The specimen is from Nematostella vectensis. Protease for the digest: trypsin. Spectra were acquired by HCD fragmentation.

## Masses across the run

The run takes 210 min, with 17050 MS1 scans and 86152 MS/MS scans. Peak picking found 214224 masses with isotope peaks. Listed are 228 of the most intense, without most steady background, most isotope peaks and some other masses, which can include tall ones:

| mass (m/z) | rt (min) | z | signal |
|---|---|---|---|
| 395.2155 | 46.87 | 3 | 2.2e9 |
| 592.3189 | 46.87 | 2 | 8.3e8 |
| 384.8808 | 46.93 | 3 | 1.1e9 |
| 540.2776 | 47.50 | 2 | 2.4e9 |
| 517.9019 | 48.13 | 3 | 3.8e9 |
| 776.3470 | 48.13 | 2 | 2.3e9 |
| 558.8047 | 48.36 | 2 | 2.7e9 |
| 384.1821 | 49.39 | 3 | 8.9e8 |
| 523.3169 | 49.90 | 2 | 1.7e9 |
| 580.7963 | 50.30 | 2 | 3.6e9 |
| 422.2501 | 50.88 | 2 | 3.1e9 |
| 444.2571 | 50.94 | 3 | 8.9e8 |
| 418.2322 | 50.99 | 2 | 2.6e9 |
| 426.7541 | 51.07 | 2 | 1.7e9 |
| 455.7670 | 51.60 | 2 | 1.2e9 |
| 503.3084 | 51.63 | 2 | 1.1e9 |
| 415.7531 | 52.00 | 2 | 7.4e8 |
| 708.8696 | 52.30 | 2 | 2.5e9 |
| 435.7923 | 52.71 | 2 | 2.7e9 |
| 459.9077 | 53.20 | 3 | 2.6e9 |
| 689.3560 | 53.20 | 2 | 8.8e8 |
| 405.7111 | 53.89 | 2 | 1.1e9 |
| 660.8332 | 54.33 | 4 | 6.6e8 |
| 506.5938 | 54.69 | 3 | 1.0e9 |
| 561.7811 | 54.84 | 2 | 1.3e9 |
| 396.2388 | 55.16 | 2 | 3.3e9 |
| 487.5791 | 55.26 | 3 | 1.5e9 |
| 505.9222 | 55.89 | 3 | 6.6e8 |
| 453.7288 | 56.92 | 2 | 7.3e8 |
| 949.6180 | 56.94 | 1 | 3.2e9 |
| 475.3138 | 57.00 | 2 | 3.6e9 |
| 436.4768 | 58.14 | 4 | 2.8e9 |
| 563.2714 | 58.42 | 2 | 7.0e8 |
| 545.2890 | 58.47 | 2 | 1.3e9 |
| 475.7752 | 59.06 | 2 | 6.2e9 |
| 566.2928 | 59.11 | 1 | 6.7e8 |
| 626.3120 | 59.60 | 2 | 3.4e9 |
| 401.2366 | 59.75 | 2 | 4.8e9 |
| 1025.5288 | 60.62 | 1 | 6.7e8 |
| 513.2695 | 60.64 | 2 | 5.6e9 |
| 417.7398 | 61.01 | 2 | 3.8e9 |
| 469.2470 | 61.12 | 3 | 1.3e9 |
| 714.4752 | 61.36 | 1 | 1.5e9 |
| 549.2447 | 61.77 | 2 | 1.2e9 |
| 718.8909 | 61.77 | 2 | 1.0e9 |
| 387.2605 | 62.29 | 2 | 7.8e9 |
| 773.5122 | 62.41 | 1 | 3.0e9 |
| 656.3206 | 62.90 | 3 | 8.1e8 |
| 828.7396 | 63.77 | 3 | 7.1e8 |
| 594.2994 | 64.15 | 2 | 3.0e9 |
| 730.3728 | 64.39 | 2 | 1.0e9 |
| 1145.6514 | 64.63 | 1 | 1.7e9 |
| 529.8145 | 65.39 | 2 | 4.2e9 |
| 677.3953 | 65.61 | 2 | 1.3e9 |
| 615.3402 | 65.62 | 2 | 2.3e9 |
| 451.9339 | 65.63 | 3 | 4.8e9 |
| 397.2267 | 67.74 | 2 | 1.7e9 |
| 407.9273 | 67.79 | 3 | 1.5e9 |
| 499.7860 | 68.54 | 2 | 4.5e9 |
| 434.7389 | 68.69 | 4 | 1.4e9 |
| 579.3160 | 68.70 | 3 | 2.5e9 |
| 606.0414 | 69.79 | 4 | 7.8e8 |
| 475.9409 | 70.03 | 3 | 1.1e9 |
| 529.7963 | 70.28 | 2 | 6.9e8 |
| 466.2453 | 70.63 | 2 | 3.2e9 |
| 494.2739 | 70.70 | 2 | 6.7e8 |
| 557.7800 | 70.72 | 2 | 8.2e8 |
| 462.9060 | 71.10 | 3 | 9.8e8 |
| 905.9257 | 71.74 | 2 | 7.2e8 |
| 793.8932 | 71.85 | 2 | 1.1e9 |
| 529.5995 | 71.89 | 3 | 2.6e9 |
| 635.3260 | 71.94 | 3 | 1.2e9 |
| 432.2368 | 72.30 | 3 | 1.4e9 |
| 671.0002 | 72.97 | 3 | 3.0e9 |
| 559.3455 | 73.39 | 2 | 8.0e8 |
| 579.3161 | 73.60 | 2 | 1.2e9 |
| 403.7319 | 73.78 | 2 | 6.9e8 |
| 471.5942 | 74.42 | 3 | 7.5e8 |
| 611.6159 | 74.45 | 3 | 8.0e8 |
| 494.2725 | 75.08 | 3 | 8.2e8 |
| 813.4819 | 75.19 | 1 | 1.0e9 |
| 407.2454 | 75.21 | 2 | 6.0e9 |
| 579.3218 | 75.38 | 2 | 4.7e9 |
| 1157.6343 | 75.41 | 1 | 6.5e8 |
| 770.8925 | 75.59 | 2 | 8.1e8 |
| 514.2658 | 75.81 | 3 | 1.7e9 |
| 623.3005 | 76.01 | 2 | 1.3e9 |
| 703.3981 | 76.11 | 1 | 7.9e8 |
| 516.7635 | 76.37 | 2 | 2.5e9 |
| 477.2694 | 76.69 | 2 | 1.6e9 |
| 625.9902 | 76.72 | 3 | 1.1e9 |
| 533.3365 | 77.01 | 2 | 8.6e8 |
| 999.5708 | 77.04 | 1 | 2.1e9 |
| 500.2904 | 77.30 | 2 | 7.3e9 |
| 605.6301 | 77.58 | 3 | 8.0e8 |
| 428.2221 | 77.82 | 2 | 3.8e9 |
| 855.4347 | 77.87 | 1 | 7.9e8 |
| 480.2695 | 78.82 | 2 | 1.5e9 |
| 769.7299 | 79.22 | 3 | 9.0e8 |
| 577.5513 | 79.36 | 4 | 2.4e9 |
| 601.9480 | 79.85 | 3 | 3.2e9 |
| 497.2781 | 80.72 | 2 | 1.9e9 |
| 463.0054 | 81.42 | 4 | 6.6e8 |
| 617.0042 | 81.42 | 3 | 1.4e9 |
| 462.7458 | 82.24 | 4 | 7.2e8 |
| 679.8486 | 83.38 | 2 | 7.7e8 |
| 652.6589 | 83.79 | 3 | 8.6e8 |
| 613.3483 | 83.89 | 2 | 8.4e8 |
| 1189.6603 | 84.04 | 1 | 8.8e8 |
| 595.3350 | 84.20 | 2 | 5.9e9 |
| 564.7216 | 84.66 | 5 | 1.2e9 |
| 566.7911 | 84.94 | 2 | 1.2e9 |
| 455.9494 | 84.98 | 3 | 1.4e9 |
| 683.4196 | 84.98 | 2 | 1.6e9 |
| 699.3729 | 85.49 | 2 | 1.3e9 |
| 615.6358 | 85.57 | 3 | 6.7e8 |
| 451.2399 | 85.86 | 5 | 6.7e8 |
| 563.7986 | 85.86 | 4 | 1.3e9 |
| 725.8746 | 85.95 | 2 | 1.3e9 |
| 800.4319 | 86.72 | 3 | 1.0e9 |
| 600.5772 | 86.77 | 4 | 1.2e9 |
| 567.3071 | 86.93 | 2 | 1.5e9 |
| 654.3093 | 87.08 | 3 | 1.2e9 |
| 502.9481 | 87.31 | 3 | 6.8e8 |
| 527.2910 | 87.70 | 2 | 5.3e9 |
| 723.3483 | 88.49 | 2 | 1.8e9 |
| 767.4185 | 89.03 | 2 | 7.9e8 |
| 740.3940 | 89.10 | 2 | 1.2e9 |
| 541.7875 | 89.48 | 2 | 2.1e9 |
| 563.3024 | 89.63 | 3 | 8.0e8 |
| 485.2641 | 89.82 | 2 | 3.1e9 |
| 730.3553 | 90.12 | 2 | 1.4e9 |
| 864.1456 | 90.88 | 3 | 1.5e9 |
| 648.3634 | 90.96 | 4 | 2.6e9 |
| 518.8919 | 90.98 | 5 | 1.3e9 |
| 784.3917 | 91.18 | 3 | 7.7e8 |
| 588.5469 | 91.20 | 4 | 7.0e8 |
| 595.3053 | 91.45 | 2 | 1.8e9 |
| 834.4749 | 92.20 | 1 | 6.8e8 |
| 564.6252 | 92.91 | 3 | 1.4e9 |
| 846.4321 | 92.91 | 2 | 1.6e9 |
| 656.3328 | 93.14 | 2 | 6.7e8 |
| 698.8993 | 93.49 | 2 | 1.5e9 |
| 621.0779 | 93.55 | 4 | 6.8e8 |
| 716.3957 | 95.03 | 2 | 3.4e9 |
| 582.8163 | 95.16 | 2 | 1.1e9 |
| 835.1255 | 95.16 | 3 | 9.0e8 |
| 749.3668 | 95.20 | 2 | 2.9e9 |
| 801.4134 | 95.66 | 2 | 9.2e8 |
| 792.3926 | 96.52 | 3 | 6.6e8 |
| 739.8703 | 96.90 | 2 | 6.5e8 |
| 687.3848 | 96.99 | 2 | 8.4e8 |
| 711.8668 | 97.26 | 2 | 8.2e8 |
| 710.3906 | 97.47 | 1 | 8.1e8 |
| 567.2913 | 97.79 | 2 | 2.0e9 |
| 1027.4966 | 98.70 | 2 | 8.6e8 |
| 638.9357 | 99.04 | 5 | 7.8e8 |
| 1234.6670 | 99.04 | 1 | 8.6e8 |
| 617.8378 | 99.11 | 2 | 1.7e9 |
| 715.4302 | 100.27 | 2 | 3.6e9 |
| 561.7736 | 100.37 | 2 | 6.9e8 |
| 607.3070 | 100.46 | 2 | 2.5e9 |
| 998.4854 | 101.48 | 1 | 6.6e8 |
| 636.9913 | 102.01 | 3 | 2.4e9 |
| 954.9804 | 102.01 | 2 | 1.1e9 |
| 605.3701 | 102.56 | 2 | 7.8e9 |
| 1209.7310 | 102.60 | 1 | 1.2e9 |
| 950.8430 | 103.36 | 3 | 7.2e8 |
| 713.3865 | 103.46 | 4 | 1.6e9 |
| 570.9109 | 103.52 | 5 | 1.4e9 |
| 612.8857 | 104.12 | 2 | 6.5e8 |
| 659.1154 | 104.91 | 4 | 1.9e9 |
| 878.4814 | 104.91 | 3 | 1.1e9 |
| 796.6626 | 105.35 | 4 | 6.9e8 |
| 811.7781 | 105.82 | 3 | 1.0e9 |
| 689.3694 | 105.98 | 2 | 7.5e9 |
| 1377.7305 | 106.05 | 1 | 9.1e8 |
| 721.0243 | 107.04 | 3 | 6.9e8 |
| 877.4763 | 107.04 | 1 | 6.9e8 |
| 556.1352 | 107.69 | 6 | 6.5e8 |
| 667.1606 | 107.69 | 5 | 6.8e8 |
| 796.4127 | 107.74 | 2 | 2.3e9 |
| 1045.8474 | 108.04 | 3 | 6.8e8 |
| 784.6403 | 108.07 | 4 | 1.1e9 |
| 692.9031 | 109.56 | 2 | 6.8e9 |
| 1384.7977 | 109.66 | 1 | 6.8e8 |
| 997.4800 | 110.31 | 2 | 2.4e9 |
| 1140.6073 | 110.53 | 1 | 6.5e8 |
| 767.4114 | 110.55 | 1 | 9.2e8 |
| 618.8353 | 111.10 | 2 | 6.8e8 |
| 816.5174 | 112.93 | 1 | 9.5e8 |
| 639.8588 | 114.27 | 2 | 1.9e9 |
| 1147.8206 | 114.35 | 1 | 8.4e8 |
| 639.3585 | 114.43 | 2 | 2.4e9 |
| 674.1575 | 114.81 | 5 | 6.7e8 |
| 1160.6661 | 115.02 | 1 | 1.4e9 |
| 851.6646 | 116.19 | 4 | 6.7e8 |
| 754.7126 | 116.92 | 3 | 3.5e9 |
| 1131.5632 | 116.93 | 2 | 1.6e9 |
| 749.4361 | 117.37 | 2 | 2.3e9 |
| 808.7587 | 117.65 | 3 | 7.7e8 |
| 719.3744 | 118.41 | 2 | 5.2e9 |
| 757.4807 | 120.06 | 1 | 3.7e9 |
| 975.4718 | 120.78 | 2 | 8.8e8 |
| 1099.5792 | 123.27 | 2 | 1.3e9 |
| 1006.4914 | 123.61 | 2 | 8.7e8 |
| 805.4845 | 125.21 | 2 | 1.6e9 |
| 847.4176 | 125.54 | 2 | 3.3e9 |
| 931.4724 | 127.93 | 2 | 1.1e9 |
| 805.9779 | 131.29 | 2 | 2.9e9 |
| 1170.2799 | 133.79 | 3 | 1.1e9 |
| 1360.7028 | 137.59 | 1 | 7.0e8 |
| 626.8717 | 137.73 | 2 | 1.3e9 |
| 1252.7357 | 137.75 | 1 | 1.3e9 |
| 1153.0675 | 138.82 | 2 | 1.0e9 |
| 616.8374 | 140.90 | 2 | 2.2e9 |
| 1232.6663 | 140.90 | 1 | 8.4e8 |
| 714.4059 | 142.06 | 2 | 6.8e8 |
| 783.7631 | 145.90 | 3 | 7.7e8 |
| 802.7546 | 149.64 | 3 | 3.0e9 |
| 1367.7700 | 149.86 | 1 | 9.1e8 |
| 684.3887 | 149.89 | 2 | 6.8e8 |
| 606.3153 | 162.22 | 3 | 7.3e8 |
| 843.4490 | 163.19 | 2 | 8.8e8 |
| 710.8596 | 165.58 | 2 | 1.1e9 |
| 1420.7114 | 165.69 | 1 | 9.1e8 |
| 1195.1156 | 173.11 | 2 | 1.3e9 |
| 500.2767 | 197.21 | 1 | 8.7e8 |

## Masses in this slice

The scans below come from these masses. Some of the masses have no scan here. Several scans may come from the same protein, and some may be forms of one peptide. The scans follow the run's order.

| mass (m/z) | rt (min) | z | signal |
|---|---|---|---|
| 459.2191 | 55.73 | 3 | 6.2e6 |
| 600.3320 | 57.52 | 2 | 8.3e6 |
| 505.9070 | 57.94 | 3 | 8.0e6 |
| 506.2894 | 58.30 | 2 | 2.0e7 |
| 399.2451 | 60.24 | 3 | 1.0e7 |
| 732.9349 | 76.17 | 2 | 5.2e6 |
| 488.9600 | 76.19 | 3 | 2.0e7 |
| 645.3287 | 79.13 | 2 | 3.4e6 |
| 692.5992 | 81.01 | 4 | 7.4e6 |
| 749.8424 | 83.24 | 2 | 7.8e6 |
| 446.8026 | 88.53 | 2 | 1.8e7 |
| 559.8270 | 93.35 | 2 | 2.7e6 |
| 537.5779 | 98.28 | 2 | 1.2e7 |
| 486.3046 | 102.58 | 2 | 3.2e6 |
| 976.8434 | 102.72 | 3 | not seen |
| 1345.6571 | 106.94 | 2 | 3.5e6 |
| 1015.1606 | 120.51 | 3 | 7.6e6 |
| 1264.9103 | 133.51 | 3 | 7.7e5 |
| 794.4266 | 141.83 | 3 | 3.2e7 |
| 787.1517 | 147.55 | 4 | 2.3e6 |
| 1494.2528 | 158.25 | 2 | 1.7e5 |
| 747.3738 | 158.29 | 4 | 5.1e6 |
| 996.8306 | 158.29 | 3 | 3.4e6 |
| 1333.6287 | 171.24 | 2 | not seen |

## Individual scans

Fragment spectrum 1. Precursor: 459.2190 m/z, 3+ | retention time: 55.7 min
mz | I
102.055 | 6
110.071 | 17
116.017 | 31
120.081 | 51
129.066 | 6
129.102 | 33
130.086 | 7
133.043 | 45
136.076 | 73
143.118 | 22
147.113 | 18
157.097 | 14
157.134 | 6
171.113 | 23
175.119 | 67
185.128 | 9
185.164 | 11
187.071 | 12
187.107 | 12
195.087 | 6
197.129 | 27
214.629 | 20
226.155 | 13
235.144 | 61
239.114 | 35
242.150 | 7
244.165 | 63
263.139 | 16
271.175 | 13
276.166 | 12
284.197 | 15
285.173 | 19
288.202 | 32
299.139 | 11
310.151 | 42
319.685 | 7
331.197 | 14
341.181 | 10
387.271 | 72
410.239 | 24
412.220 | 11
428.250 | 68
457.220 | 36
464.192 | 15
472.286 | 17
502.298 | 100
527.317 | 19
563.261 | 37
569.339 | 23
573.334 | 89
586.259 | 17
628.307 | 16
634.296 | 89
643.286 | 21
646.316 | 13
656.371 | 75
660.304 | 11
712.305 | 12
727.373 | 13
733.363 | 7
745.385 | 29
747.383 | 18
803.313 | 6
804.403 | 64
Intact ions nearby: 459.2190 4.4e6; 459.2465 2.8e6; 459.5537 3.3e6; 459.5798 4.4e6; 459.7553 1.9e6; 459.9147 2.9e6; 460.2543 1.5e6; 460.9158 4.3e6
Best candidate: THAFEGC(cam)ADVLR (99%)
Fragment matches: y4+ 502.298 | y5+ 573.334 | y3+ 387.271 | y1+ 175.119 | imm F 120.081 | imm C(cam) 133.043 | b3+ 310.151 | b4+ 457.220 | b2+ 239.114 | y2+ 288.202 | b6+ 643.286 | imm H 110.071 | b5+ 586.259 | y2-NH3+ 271.175 | y6+ 733.363 | imm E 102.055 | b7+ 803.313
Another precursor seems to contribute: IGIAVC(cam)ER, charge 2, m/z 459.25; its peaks: b2+ 171.113 | b3+ 284.197 | y3+ 464.192 | y4+ 563.261 | y5+ 634.296 | y6+ 747.383 | y7+ 804.403

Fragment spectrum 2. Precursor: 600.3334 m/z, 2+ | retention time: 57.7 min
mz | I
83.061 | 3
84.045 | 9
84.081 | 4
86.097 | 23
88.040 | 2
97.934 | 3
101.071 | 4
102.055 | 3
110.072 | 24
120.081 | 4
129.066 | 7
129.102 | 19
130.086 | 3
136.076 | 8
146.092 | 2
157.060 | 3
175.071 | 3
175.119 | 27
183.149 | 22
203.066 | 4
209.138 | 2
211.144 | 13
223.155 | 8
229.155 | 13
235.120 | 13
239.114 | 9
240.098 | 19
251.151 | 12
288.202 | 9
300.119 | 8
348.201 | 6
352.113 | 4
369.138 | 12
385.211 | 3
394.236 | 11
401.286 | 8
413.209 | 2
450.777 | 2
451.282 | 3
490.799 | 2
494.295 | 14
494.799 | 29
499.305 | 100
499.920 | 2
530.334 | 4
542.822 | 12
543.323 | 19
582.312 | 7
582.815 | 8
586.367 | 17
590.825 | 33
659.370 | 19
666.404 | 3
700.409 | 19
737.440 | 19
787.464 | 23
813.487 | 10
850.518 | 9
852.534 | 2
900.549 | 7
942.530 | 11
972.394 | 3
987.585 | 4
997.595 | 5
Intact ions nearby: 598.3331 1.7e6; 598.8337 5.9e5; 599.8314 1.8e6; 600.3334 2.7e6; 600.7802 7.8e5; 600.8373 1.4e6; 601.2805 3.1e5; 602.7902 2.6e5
Best candidate: SDPLKEEIIR (99%)
Fragment matches: y8++ 499.305 | y1+ 175.119 | y6+ 787.464 | imm L/I 86.097 | y5+ 659.370 | y6++ 394.236 | imm E-H2O 84.045 | y2+ 288.202 | y3+ 401.286 | b3+ 300.119 | y7+ 900.549 | y8+ 997.595 | y4+ 530.334 | b2+ 203.066 | imm K-NH3 84.081 | imm E 102.055 | a2+ 175.071 | y7++ iso1 451.282 | imm D 88.040 | y7++ 450.777
Another precursor seems to contribute: QQELNGQILR, charge 2, m/z 599.83; its peaks: y5+ 586.367 | y6+ 700.409 | y7+ 813.487 | y8+ 942.530

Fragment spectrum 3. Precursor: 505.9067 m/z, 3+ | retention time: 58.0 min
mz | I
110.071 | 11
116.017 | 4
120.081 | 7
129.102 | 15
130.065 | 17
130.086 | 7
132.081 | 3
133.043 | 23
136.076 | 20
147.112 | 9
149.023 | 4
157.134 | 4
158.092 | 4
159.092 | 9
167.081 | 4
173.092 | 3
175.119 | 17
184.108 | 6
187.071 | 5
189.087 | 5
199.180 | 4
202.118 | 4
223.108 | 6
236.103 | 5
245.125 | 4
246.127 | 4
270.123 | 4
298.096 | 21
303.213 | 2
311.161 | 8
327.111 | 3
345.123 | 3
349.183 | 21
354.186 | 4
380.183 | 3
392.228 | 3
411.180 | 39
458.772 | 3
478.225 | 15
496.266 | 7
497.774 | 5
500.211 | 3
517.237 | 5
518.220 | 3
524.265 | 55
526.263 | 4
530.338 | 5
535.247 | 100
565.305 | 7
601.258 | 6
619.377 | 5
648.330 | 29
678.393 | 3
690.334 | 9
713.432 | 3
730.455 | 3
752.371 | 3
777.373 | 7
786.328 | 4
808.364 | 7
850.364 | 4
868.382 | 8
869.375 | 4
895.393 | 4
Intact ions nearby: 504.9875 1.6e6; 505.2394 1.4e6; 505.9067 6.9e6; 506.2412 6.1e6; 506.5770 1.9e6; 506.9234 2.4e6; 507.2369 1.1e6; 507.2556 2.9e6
Best candidate: C(cam)HLIPSC(cam)LGESSR (99%)
Fragment matches: y5+ 535.247 | b4+ 524.265 | b3+ 411.180 | y6+ 648.330 | a1+ 133.043 | y3+ 349.183 | b2+ 298.096 | y1+ 175.119 | y4+ 478.225 | imm H 110.071 | b6-H2O+ 690.334 | b7+ 868.382 | b5++ 311.161 | a4+ 496.266 | y7+ 808.364 | internal GE 187.071 | y5-H2O+ 517.237 | y8+ 895.393 | b7-H2O+ 850.364 | y2-NH3+ 245.125 | y1-NH3+ 158.092 | y5-NH3+ 518.220 | internal PSC(cam) 345.123 | internal PSC(cam)-H2O 327.111

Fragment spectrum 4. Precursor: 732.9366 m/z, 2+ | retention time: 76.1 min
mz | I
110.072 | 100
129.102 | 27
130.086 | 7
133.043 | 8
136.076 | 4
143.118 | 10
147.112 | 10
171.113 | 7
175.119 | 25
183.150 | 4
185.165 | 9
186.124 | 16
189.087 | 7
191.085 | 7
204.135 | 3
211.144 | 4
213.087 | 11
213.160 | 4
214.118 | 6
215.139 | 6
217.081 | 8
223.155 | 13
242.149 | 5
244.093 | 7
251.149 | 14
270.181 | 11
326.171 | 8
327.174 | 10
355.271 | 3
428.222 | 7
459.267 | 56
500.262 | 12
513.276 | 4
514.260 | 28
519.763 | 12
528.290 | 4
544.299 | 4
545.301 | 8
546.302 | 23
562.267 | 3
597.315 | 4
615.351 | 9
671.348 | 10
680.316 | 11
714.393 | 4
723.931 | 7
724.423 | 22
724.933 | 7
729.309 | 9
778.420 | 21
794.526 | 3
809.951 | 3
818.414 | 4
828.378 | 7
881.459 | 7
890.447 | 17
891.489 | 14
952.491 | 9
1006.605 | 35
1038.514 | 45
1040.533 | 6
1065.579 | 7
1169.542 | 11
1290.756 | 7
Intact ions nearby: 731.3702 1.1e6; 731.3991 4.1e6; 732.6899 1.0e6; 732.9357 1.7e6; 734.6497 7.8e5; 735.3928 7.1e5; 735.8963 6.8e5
Best candidate: VLGLLAARPDGINR (90%)
Fragment matches: y4+ 459.267 | b10+ 1006.605 | y1+ 175.119 | p-NH3++ 724.423 | b3+ 270.181 | y6+ 671.348 | y9-NH3+ 952.491 | a2+ 185.165 | y8-NH3+ 881.459 | y10-NH3+ 1065.579 | b13+ 1290.756 | p-H2O++ 723.931 | b2+ 213.160 | b8+ 794.526

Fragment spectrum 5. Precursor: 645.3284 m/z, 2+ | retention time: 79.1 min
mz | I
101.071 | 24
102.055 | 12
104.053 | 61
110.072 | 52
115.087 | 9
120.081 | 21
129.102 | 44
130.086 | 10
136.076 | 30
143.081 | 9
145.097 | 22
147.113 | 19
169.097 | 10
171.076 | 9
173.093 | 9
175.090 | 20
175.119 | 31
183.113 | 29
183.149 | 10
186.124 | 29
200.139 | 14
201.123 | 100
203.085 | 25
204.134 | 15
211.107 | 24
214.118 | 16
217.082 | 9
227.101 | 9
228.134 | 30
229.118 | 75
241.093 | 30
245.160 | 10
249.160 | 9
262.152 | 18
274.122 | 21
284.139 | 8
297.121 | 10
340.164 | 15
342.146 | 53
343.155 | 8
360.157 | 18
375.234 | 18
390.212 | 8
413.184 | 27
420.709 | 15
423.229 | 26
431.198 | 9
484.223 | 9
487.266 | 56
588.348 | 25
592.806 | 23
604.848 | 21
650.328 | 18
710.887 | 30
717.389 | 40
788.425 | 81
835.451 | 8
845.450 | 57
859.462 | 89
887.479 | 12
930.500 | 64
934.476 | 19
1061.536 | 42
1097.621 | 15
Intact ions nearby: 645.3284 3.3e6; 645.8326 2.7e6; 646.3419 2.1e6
Best candidate: EVMAAAENVLSR (99%)
Fragment matches: a2+ 201.123 | y8+ 859.462 | y7+ 788.425 | b2+ 229.118 | y9+ 930.500 | imm M 104.053 | b3-H2O+ 342.146 | y10+ 1061.536 | y6+ 717.389 | y1+ 175.119 | internal NV-CO 186.124 | b4-H2O+ 413.184 | y5+ 588.348 | internal MA 203.085 | b2-H2O+ 211.107 | internal MAA 274.122 | internal MA-CO 175.090 | y2+ 262.152 | b3+ 360.157 | y3+ 375.234 | internal NV 214.118 | a1+ 102.055 | b5-H2O+ 484.223 | b4+ 431.198 | internal AA 143.081 | internal AA-CO 115.087

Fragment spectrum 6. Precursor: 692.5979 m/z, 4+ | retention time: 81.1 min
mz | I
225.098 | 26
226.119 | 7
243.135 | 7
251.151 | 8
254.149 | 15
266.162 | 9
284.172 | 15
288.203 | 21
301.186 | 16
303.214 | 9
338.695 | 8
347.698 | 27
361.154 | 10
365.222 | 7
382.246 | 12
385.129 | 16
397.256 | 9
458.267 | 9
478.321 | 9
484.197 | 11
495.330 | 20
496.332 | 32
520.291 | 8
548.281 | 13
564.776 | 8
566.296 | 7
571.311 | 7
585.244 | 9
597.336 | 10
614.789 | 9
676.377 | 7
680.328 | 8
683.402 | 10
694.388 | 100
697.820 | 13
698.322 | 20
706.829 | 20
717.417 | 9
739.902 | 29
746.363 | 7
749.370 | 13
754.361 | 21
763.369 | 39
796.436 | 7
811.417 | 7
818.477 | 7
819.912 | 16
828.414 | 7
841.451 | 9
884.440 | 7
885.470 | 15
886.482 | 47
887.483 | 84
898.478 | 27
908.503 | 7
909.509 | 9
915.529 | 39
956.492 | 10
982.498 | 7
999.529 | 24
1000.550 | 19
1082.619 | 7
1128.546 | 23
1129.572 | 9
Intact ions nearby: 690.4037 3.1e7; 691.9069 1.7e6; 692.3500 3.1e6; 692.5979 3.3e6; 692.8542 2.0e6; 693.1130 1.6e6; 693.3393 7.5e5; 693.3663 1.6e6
Best candidate: SHC(cam)VTLSEGKEPSILETGFPAELHK selected as M+1 (99%)
Fragment matches: y6+ 694.388 | b14++ 763.369 | y6++ 347.698 | y8+ 898.478 | b2+ 225.098 | y9+ 999.529 | b14-H2O++ 754.361 | b13++ 706.829 | b6+ 698.322 | b3+ 385.129 | b15++ 819.912 | y2+ 284.172 | internal PAELH 548.281 | b13-H2O++ 697.820 | b4+ 484.197 | y5+ 597.336 | internal C(cam)VT 361.154 | b5+ 585.244 | y7+ 841.451 | y3+ 397.256 | y2-H2O+ 266.162 | b11++ 614.789 | y6-H2O++ 338.695 | internal LH 251.151 | b23+++ 828.414 | y9-NH3+ 982.498 | y6-H2O+ 676.377 | b16++ 884.440 | internal LE 243.135

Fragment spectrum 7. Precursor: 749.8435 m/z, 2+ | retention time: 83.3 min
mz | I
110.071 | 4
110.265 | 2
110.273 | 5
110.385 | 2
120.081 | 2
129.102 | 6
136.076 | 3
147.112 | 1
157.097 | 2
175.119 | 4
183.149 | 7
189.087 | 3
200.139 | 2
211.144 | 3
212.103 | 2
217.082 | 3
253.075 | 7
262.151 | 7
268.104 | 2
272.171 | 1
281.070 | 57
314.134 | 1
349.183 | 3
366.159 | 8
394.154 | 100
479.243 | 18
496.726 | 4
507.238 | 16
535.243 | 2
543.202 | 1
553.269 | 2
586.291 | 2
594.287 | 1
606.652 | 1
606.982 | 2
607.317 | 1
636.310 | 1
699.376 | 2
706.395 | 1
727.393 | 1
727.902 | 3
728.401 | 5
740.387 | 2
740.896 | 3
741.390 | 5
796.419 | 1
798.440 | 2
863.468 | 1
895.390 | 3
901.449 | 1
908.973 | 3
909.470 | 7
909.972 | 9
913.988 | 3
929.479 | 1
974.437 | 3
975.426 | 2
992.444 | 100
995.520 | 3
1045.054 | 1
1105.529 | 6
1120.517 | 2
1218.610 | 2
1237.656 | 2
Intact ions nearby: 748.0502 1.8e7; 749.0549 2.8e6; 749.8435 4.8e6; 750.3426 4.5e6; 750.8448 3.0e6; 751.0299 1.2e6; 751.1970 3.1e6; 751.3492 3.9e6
Relative to scan 3, this peptide measures about 17.03 Da lighter. Recurring here: that scan's y1+, y3+, y5+ and y8+. Moved by the same mass: scan 3's b2+ to 281.070, b3+ to 394.154, b4+ to 507.238.
Best candidate: C(pyrocam)HLIPSC(cam)LGESSR (75%)
Fragment matches: b3+ 394.154 | y9+ 992.444 | b2+ 281.070 | a4+ 479.243 | b4+ 507.238 | a3+ 366.159 | y2+ 262.151 | a2+ 253.075 | internal IP-CO 183.149 | y10+ 1105.529 | y9++ 496.726 | y1+ 175.119 | imm H 110.071 | internal IP 211.144 | y3+ 349.183 | internal ES-CO 189.087 | y9-H2O+ 974.437 | internal ES 217.082 | y8+ 895.390 | y5+ 535.243 | y9-NH3+ 975.426 | y11+ 1218.610 | y10++ 553.269

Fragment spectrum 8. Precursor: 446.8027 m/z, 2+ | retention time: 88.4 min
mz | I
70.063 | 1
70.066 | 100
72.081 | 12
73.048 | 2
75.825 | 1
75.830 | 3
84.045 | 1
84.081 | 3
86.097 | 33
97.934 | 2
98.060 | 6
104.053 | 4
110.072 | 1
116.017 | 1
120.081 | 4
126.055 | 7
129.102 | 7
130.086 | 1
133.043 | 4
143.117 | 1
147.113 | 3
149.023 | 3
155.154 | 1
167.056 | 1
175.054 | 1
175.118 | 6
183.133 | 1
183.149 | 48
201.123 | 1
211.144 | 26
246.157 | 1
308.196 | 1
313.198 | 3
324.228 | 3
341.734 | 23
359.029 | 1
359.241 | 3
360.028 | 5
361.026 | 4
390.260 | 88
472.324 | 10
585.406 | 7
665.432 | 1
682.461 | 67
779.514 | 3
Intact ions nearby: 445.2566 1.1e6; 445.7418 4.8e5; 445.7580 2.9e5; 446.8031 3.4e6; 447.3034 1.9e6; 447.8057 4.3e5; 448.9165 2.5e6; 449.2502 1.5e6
Best candidate: LPPLLLAR (99%)
Fragment matches: imm P 70.066 | y7++ 390.260 | y6+ 682.461 | a2+ 183.149 | imm L/I 86.097 | b2+ 211.144 | y6++ 341.734 | y4+ 472.324 | y5+ 585.406 | y1+ 175.118 | y3+ 359.241 | internal PLL 324.228 | y7+ 779.514 | y6-NH3+ 665.432 | y2+ 246.157 | b3+ 308.196

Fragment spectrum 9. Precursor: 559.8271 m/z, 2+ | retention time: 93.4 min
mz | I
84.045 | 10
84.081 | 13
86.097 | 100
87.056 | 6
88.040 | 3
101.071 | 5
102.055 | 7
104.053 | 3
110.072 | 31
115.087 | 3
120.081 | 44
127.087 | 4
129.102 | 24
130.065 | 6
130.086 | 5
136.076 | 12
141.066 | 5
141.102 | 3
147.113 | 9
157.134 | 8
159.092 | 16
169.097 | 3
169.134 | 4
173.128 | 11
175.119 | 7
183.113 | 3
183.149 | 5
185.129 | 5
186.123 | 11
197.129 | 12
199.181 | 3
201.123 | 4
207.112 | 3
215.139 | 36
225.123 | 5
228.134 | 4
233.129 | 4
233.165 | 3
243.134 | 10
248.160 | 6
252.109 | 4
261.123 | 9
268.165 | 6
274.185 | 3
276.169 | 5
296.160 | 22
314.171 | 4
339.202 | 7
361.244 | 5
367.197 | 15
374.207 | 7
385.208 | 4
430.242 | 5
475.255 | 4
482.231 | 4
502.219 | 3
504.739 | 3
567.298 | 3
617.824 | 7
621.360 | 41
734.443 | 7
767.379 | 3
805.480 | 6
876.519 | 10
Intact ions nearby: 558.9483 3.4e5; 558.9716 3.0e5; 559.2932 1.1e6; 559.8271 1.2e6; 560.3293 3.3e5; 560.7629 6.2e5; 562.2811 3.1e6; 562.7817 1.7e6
Best candidate: ELAAIPYLTK (99%)
Fragment matches: imm L/I 86.097 | y5+ 621.360 | a2+ 215.139 | y1-H2O+ 129.102 | b3-H2O+ 296.160 | b4-H2O+ 367.197 | imm K-NH3 84.081 | imm Y 136.076 | b2+ 243.134 | y8+ 876.519 | imm E-H2O 84.045 | y1+ 147.113 | internal PY 261.123 | internal LA-CO 157.134 | y6+ 734.443 | a1+ 102.055 | internal IPY 374.207 | y2+ 248.160 | y7+ 805.480 | b2-H2O+ 225.123 | internal LA 185.129 | y3+ 361.244 | y1-NH3+ 130.086 | internal PYLT 475.255 | b3+ 314.171 | b4+ 385.208 | internal PY-CO 233.129

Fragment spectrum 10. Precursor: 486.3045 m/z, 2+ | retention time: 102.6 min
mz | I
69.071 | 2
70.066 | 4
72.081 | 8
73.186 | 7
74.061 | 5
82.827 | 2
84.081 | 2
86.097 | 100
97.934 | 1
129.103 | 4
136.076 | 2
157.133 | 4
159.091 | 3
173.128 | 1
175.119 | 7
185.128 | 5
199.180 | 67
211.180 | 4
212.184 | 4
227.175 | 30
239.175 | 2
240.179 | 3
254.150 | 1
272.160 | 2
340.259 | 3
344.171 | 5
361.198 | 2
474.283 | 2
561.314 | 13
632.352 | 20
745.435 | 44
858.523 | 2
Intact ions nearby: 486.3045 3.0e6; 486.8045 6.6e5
Best candidate: LILASIWR (99%)
Fragment matches: imm L/I 86.097 | a2+ 199.180 | y6+ 745.435 | b2+ 227.175 | y5+ 632.352 | y4+ 561.314 | y1+ 175.119 | y2-NH3+ 344.171 | internal LA 185.128 | internal LA-CO 157.133 | imm W 159.091 | b3+ 340.259 | y2+ 361.198 | y7+ 858.523 | y3+ 474.283 | internal LAS 272.160 | internal LAS-H2O 254.150

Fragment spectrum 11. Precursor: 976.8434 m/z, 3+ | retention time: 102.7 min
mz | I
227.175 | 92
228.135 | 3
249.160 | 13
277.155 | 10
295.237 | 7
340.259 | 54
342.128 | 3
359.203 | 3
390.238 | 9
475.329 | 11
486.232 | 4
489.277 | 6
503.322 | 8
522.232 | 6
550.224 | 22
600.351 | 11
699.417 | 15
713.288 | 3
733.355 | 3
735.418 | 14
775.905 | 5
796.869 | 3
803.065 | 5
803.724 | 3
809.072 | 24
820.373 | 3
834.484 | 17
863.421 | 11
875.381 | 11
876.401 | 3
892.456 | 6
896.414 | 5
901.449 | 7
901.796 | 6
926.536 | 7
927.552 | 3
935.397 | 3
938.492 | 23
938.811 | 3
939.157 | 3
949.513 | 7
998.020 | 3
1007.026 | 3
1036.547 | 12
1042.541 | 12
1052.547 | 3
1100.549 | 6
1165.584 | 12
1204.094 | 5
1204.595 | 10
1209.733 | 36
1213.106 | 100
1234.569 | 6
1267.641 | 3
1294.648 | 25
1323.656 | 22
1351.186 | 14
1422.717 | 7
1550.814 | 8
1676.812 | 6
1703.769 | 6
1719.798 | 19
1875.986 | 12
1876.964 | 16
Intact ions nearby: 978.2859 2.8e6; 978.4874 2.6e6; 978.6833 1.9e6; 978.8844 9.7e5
Best candidate: LLLYPEDAHPLDKVGTESDVFVNTVR selected as M+1 (99%)
Fragment matches: y22++ 1213.106 | b2+ 227.175 | b3+ 340.259 | y23++ 1294.648 | y17++ 938.492 | y12+ 1323.656 | internal PEDAH 550.224 | y7+ 834.484 | y24++ 1351.186 | y6+ 735.418 | internal LY-CO 249.160 | y17+ 1875.986 | y9+ 1036.547 | y10+ 1165.584 | y19++ 1042.541 | y23+++ 863.421 | a4+ 475.329 | internal LY 277.155 | y22-NH3++ 1204.595 | internal LLY 390.238 | y14+ 1550.814 | b4+ 503.322 | y13+ 1422.717 | y8+ 949.513 | y4+ 489.277 | y22-H2O++ 1204.094 | y14++ 775.905 | y18++ 1007.026 | internal PED 342.128 | y6-H2O++ 359.203 | y25+++ 938.811 | y18-H2O++ 998.020 | b9+ 1052.547

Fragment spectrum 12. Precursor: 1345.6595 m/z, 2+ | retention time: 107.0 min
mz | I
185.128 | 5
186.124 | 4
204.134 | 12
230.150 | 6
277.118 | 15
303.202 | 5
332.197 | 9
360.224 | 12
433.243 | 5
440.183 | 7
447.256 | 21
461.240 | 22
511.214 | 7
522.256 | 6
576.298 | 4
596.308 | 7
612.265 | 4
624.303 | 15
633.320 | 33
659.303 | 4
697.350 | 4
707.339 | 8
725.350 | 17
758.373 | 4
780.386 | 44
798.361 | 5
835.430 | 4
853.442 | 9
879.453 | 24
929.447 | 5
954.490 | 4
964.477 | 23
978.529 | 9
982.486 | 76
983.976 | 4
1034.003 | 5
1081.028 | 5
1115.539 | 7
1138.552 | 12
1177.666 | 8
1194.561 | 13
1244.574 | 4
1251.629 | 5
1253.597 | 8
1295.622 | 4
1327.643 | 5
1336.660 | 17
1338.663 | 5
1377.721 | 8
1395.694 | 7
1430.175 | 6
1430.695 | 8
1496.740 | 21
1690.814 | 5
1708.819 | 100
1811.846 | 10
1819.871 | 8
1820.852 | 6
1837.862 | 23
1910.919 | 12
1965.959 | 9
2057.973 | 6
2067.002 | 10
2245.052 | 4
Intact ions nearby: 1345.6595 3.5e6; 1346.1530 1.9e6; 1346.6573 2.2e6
Best candidate: AIFEYTKEPDTGSLC(cam)VVFGESGVGK (99%)
Fragment matches: y17+ 1708.819 | b8+ 982.486 | y8+ 780.386 | y7+ 633.320 | y9+ 879.453 | y18+ 1837.862 | b8-H2O+ 964.477 | b4+ 461.240 | y5+ 447.256 | y15+ 1496.740 | b6+ 725.350 | p-H2O++ 1336.660 | b5+ 624.303 | internal FE 277.118 | b10+ 1194.561 | b17+ 1910.919 | y4+ 360.224 | y11+ 1138.552 | y2+ 204.134 | b16+ 1811.846 | y20+ 2067.002 | b7+ 853.442 | y19+ 1965.959 | y10+ 978.529 | b3+ 332.197 | y23++ 1253.597 | b6-H2O+ 707.339 | internal FEY 440.183 | y21++ 1115.539 | y14+ 1395.694 | a5+ 596.308 | y18-NH3+ 1820.852 | internal TK 230.150 | b18+ 2057.973 | internal EYTK 522.256 | y13+ 1338.663 | y20++ 1034.003 | y12+ 1251.629 | y17-H2O+ 1690.814 | a4+ 433.243 | b2+ 185.128 | y3+ 303.202 | a8+ 954.490 | y6+ 576.298 | y2-H2O+ 186.124 | b7-H2O+ 835.430 | a6+ 697.350 | y23-H2O++ 1244.574 | b11+ 1295.622

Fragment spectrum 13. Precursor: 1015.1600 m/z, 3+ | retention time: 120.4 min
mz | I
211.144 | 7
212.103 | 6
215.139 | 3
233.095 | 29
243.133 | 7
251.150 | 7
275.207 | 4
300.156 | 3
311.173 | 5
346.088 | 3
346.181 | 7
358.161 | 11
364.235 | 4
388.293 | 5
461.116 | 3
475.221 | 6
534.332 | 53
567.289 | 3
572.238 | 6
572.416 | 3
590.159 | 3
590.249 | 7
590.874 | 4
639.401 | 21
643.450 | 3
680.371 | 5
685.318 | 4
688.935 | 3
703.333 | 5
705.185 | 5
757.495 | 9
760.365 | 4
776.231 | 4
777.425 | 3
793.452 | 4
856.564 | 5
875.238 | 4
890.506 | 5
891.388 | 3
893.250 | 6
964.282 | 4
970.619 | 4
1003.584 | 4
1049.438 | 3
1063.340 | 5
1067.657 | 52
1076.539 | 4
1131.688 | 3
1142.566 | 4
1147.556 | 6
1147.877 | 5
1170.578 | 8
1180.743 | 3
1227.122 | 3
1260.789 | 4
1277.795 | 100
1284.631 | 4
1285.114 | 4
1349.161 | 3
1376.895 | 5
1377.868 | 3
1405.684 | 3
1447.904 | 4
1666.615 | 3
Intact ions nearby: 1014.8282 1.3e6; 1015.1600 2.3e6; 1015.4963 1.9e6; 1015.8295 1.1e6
Best candidate: TMLEDLGMDEDDDDAVPLPNVNAAILKK selected as M+1 (99%)
Fragment matches: y12+ 1277.795 | y10++ 534.332 | y10+ 1067.657 | b2+ 233.095 | y12++ 639.401 | internal LED 358.161 | y7+ 757.495 | y22++ 1170.578 | b3+ 346.181 | b5+ 590.249 | internal PL 211.144 | internal LE 243.133 | internal PN 212.103 | b5-H2O+ 572.238 | b4+ 475.221 | y3+ 388.293 | b6+ 703.333 | y8+ 856.564 | internal PNV 311.173 | b6-H2O+ 685.318 | y2+ 275.207 | y9+ 970.619 | y14+ 1447.904 | y24++ 1284.631 | y20++ 1076.539 | b7+ 760.365 | y11++ 590.874 | y11+ 1180.743 | y25++ 1349.161 | y23++ 1227.122 | y6+ 643.450 | b15+ 1666.615 | internal DDDD 461.116 | b8+ 891.388 | internal LE-CO 215.139 | y5+ 572.416 | y26++ 1405.684 | internal DDD 346.088 | internal PNVNAA 567.289 | y13++ 688.935

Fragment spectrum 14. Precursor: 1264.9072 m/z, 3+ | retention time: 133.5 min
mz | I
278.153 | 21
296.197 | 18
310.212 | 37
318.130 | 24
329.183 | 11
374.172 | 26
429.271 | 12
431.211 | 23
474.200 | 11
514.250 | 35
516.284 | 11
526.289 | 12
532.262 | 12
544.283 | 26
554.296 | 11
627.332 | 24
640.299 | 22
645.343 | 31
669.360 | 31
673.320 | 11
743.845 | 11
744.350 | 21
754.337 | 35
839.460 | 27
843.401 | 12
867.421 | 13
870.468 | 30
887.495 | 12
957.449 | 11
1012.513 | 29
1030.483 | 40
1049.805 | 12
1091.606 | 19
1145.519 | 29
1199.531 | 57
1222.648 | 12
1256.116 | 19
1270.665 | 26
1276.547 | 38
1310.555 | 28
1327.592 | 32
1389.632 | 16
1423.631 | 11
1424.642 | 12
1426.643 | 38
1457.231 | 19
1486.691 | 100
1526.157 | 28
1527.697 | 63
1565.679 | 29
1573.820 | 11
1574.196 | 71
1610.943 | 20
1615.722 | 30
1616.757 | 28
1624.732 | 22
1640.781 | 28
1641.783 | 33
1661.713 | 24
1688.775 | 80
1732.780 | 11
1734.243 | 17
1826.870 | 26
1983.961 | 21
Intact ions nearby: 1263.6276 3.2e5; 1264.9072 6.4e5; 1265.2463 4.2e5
Best candidate: LTITDTPGFGDQINNDKC(cam)WEPIMDYINSQYDK selected as M+1 (90%)
Fragment matches: y12+ 1486.691 | y26++ 1574.196 | y8+ 1030.483 | y10+ 1276.547 | b3-H2O+ 310.212 | y6+ 754.337 | b6+ 645.343 | y13+ 1615.722 | y26-NH3++ 1565.679 | y9+ 1145.519 | internal TDT 318.130 | b6-H2O+ 627.332 | internal TITD 431.211 | y27++ 1624.732 | y5+ 640.299 | y12++ iso1 744.350 | y11+ 1389.632 | y7+ 867.421 | b5-H2O+ 526.289 | b4+ 429.271 | y23++ 1423.631 | y29++ 1732.780 | y12++ 743.845 | internal PGFGD 474.200

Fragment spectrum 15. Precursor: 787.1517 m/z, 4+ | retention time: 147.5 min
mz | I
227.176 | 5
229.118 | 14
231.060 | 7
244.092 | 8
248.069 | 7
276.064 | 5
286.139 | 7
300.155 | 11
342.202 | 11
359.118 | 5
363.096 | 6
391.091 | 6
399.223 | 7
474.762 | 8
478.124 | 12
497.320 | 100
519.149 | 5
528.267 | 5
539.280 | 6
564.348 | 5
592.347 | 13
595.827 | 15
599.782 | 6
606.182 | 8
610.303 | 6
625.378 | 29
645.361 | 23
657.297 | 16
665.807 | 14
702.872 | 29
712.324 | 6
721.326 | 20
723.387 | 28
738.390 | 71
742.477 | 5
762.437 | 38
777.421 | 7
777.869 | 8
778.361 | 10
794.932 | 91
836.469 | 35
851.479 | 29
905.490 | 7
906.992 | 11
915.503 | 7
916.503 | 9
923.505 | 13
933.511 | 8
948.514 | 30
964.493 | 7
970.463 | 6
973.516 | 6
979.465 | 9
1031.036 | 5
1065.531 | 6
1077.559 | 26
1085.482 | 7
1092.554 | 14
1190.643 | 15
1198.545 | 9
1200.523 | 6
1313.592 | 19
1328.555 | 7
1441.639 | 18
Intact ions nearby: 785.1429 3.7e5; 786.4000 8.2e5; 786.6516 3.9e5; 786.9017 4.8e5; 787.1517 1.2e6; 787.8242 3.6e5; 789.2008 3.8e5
Best candidate: IDILHMLSC(cam)DDQLLADVLEWHQPPKR selected as M+3 (99%)
Fragment matches: y4+ 497.320 | y13++ 794.932 | y12++ 738.390 | y6+ 762.437 | b7+ 836.469 | y7+ 948.514 | y14++ 851.479 | y5+ 625.378 | y11++ 702.872 | b6+ 723.387 | y8+ 1077.559 | y10++ 645.361 | b12++ 721.326 | b11+ 1313.592 | b12+ 1441.639 | b11++ 657.297 | y9+ 1190.643 | y9++ 595.827 | b2+ 229.118 | b8+ 923.505 | b5+ 592.347 | internal SC(cam)DD 478.124 | b3+ 342.202 | y15-NH3++ 906.992 | internal LAD 300.155 | b13++ 777.869 | y7++ 474.762 | internal DQ 244.092 | internal LADV 399.223 | b8-H2O+ 905.490 | internal SC(cam) 248.069 | y15++ 915.503 | internal ADV 286.139 | internal DD 231.060 | b10++ 599.782 | y8++ 539.280 | internal SC(cam)D 363.096 | internal C(cam)DD 391.091 | b9-H2O+ 1065.531 | b12-H2O++ 712.324 | internal C(cam)D 276.064 | a5+ 564.348 | internal DDQ 359.118 | internal IL 227.176 | internal C(cam)DDQ 519.149

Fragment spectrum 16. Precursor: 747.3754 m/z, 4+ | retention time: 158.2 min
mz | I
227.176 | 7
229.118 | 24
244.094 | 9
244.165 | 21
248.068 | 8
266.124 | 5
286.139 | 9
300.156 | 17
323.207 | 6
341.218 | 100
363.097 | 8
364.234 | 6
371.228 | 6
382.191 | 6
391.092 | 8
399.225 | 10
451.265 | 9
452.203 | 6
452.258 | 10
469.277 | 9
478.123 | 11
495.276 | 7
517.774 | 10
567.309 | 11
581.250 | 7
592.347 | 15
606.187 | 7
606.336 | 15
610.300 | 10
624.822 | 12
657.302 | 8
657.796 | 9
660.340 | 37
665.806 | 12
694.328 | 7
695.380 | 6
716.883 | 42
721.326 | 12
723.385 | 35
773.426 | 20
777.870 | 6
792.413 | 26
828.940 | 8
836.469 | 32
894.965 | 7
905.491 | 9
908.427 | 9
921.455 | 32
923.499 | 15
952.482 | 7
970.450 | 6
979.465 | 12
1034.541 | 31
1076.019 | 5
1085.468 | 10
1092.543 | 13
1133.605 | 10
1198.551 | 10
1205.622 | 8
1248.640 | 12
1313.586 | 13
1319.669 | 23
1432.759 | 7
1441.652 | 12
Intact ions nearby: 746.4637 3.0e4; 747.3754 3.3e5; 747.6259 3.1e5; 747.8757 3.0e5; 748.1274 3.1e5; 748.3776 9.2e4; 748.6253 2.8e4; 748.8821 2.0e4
Best candidate: IDILHMLSC(cam)DDQLLADVLEWHQPPK (99%)
Fragment matches: y3+ 341.218 | y12++ 716.883 | y11++ 660.340 | b6+ 723.385 | y7+ 921.455 | b7+ 836.469 | y8+ 1034.541 | y6+ 792.413 | b2+ 229.118 | y11+ 1319.669 | y2+ 244.165 | y13++ 773.426 | internal LAD 300.156 | y5+ 606.336 | b5+ 592.347 | b8+ 923.499 | b11+ 1313.586 | b12+ 1441.652 | y10+ 1248.640 | b12++ 721.326 | y10++ 624.822 | internal SC(cam)DD 478.123 | y9++ 567.309 | y8++ 517.774 | y9+ 1133.605 | internal LADV 399.225 | b10+ 1198.551 | internal DQ 244.094 | internal ADV 286.139 | b8-H2O+ 905.491 | y4-H2O+ 451.265 | y4+ 469.277 | y14-NH3++ 828.940 | internal SC(cam) 248.068 | b11++ 657.302 | internal SC(cam)D 363.097 | internal C(cam)DD 391.092 | internal ILHM 495.276 | y16++ 952.482 | y12+ 1432.759 | internal EWHQ 581.250 | y15++ 894.965 | internal IL 227.176 | b13++ 777.870 | y3-H2O+ 323.207 | internal ILH 364.234 | internal WHQ 452.203 | internal LHM 382.191 | internal HQ 266.124 | y18++ 1076.019

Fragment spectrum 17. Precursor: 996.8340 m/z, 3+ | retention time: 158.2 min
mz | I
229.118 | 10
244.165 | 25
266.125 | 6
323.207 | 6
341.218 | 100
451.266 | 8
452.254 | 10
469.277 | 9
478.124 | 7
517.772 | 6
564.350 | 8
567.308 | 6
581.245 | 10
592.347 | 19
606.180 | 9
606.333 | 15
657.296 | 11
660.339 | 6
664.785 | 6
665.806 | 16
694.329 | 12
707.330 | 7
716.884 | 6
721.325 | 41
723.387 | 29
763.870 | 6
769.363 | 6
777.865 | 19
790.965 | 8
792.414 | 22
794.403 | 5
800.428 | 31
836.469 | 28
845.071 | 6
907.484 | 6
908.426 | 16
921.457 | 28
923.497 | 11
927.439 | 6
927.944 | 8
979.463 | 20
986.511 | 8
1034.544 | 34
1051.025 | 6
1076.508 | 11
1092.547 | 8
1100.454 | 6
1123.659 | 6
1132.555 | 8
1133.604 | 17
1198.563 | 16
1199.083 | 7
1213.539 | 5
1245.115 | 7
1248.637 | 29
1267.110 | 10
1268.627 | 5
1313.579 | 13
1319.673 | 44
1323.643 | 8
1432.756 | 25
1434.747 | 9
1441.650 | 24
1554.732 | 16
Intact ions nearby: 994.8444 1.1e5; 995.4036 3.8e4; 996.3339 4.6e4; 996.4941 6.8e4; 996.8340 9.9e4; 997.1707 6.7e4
Best candidate: IDILHMLSC(cam)DDQLLADVLEWHQPPK selected as M+2 (99%)
Fragment matches: y3+ 341.218 | y11+ 1319.673 | b12++ 721.325 | y8+ 1034.544 | y10+ 1248.637 | b6+ 723.387 | b7+ 836.469 | y7+ 921.457 | y2+ 244.165 | y12+ 1432.756 | b12+ 1441.650 | y6+ 792.414 | b5+ 592.347 | b13++ 777.865 | y9+ 1133.604 | b10+ 1198.563 | b13+ 1554.732 | y5+ 606.333 | b11+ 1313.579 | b11++ 657.296 | b8+ 923.497 | internal EWHQ 581.245 | y4-NH3+ 452.254 | b2+ 229.118 | y4+ 469.277 | a5+ 564.350 | b16++ iso1 927.944 | y19++ 1132.555 | b22++ 1323.643 | y4-H2O+ 451.266 | internal SC(cam)DD 478.124 | internal HQ 266.125 | y12++ 716.884 | y11++ 660.339 | y3-H2O+ 323.207 | b13-NH3++ 769.363 | b16++ 927.439 | y8++ 517.772 | y9++ 567.308

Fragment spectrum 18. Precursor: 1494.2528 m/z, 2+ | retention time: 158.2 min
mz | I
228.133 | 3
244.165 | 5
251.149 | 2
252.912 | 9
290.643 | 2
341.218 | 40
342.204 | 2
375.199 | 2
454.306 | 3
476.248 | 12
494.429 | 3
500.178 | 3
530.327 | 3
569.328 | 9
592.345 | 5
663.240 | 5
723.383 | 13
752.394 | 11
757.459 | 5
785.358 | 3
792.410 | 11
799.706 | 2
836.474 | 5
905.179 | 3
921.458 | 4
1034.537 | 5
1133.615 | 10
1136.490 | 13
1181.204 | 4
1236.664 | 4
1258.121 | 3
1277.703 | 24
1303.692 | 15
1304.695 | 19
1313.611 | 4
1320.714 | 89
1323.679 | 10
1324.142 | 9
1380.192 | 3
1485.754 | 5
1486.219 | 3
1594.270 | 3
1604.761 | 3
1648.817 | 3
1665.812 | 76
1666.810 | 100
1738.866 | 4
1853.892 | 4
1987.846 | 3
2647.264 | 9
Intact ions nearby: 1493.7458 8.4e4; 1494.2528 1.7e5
Best candidate: IDILHMLSC(cam)DDQLLADVLEWHQPPK selected as M+1 (85%); alternatively IDILHMLSC(cam)DDQ(deam)LLADVLEWHQPPK (15%)
Fragment matches for the first candidate: y3+ 341.218 | b6+ 723.383 | y6+ 792.410 | y9+ 1133.615 | b5+ 592.345 | b7+ 836.474 | y8+ 1034.537 | y2+ 244.165 | b11+ 1313.611 | y7+ 921.458 | b15+ 1738.866 | b16+ 1853.892 | b3+ 342.204

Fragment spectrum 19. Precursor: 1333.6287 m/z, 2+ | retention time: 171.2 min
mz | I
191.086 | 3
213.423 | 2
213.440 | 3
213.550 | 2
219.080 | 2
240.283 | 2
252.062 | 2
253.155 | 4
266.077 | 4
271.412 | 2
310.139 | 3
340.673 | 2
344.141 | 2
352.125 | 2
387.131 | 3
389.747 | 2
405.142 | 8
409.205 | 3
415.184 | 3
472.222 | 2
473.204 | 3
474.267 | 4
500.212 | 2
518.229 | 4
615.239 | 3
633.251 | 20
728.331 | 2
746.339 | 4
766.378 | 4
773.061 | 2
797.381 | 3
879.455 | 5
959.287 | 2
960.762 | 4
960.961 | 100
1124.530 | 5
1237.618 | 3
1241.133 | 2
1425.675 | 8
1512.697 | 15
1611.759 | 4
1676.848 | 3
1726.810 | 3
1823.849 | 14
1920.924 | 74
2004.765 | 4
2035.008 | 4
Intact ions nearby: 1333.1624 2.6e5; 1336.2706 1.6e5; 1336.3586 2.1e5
Best candidate: SMADIDLPPDVSGMINMLYEGLER (99%)
Fragment matches: y17++ 960.961 | y17+ 1920.924 | b6+ 633.251 | y13+ 1512.697 | y16+ 1823.849 | b4+ 405.142 | y12+ 1425.675 | y7+ 879.455 | y9+ 1124.530 | y4+ 474.267 | b7+ 746.339 | y6+ 766.378 | y14+ 1611.759 | b5+ 518.229 | internal ADID 415.184 | internal PPDV 409.205 | b6-H2O+ 615.239 | y15+ 1726.810 | y10+ 1237.618 | y14-H2O++ 797.381 | a2+ 191.086 | internal PPD 310.139 | b4-H2O+ 387.131 | b5-H2O+ 500.212 | b2+ 219.080 | b7-H2O+ 728.331 | internal DID 344.141

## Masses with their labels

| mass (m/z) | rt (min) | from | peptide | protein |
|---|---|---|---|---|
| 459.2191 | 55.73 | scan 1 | THAFEGC(cam)ADVLR | NACHT domain-containing protein (A7RUS0) |
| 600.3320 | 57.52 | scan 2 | SDPLKEEIIR | NACHT domain-containing protein (A7RUS0) |
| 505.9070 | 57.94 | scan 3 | C(cam)HLIPSC(cam)LGESSR | NACHT domain-containing protein (A7RUS0) |
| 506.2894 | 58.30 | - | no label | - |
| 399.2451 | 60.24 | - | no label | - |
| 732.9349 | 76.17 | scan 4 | VLGLLAARPDGINR | NACHT domain-containing protein (A7RUS0) |
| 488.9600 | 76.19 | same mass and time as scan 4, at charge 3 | VLGLLAARPDGINR | NACHT domain-containing protein (A7RUS0) |
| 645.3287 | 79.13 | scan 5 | EVMAAAENVLSR | acylaminoacyl-peptidase (A7S6Q1) |
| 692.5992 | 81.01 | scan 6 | SHC(cam)VTLSEGKEPSILETGFPAELHK selected as M+1 | acylaminoacyl-peptidase (A7S6Q1) |
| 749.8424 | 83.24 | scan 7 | C(pyrocam)HLIPSC(cam)LGESSR (uncertain) | NACHT domain-containing protein (A7RUS0), if the peptide is right |
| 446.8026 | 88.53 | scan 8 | LPPLLLAR | NACHT domain-containing protein (A7RUS0) |
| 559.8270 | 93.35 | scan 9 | ELAAIPYLTK | acylaminoacyl-peptidase (A7S6Q1) |
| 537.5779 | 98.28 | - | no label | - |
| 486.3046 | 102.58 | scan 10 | LILASIWR | acylaminoacyl-peptidase (A7S6Q1) |
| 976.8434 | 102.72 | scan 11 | LLLYPEDAHPLDKVGTESDVFVNTVR selected as M+1 | acylaminoacyl-peptidase (A7S6Q1) |
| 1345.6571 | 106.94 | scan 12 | AIFEYTKEPDTGSLC(cam)VVFGESGVGK | NACHT domain-containing protein (A7RUS0) |
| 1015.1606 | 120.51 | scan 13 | TMLEDLGMDEDDDDAVPLPNVNAAILKK selected as M+1 | S-phase kinase-associated protein 1 (A7S0E4) |
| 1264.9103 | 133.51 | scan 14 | LTITDTPGFGDQINNDKC(cam)WEPIMDYINSQYDK selected as M+1 | Septin-type G domain-containing protein (A7RKG1) |
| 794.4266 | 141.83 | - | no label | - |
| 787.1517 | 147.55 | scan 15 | IDILHMLSC(cam)DDQLLADVLEWHQPPKR selected as M+3 | NACHT domain-containing protein (A7RUS0) |
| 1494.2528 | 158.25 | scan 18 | IDILHMLSC(cam)DDQLLADVLEWHQPPK selected as M+1 | NACHT domain-containing protein (A7RUS0) |
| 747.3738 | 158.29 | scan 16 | IDILHMLSC(cam)DDQLLADVLEWHQPPK | NACHT domain-containing protein (A7RUS0) |
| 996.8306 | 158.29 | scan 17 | IDILHMLSC(cam)DDQLLADVLEWHQPPK selected as M+2 | NACHT domain-containing protein (A7RUS0) |
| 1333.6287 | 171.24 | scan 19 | SMADIDLPPDVSGMINMLYEGLER | NACHT domain-containing protein (A7RUS0) |

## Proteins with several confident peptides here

- Scans 1, 2, 3, 4, 8, 12, 15, 16, 17, 18 and 19: 9 peptides of NACHT domain-containing protein (NEMVEDRAFT_v1g94204, A7RUS0). These scans cover residues 213-225, 272-281, 290-326, 525-548, 558-597 and 599-606 of its 631 residues. Scan 7 may belong here too.
- Scans 5, 6, 9, 10 and 11: 5 peptides of acylaminoacyl-peptidase (NEMVEDRAFT_v1g167135, A7S6Q1). These scans cover residues 23-32, 69-93, 371-378, 556-567 and 693-718 of its 725 residues.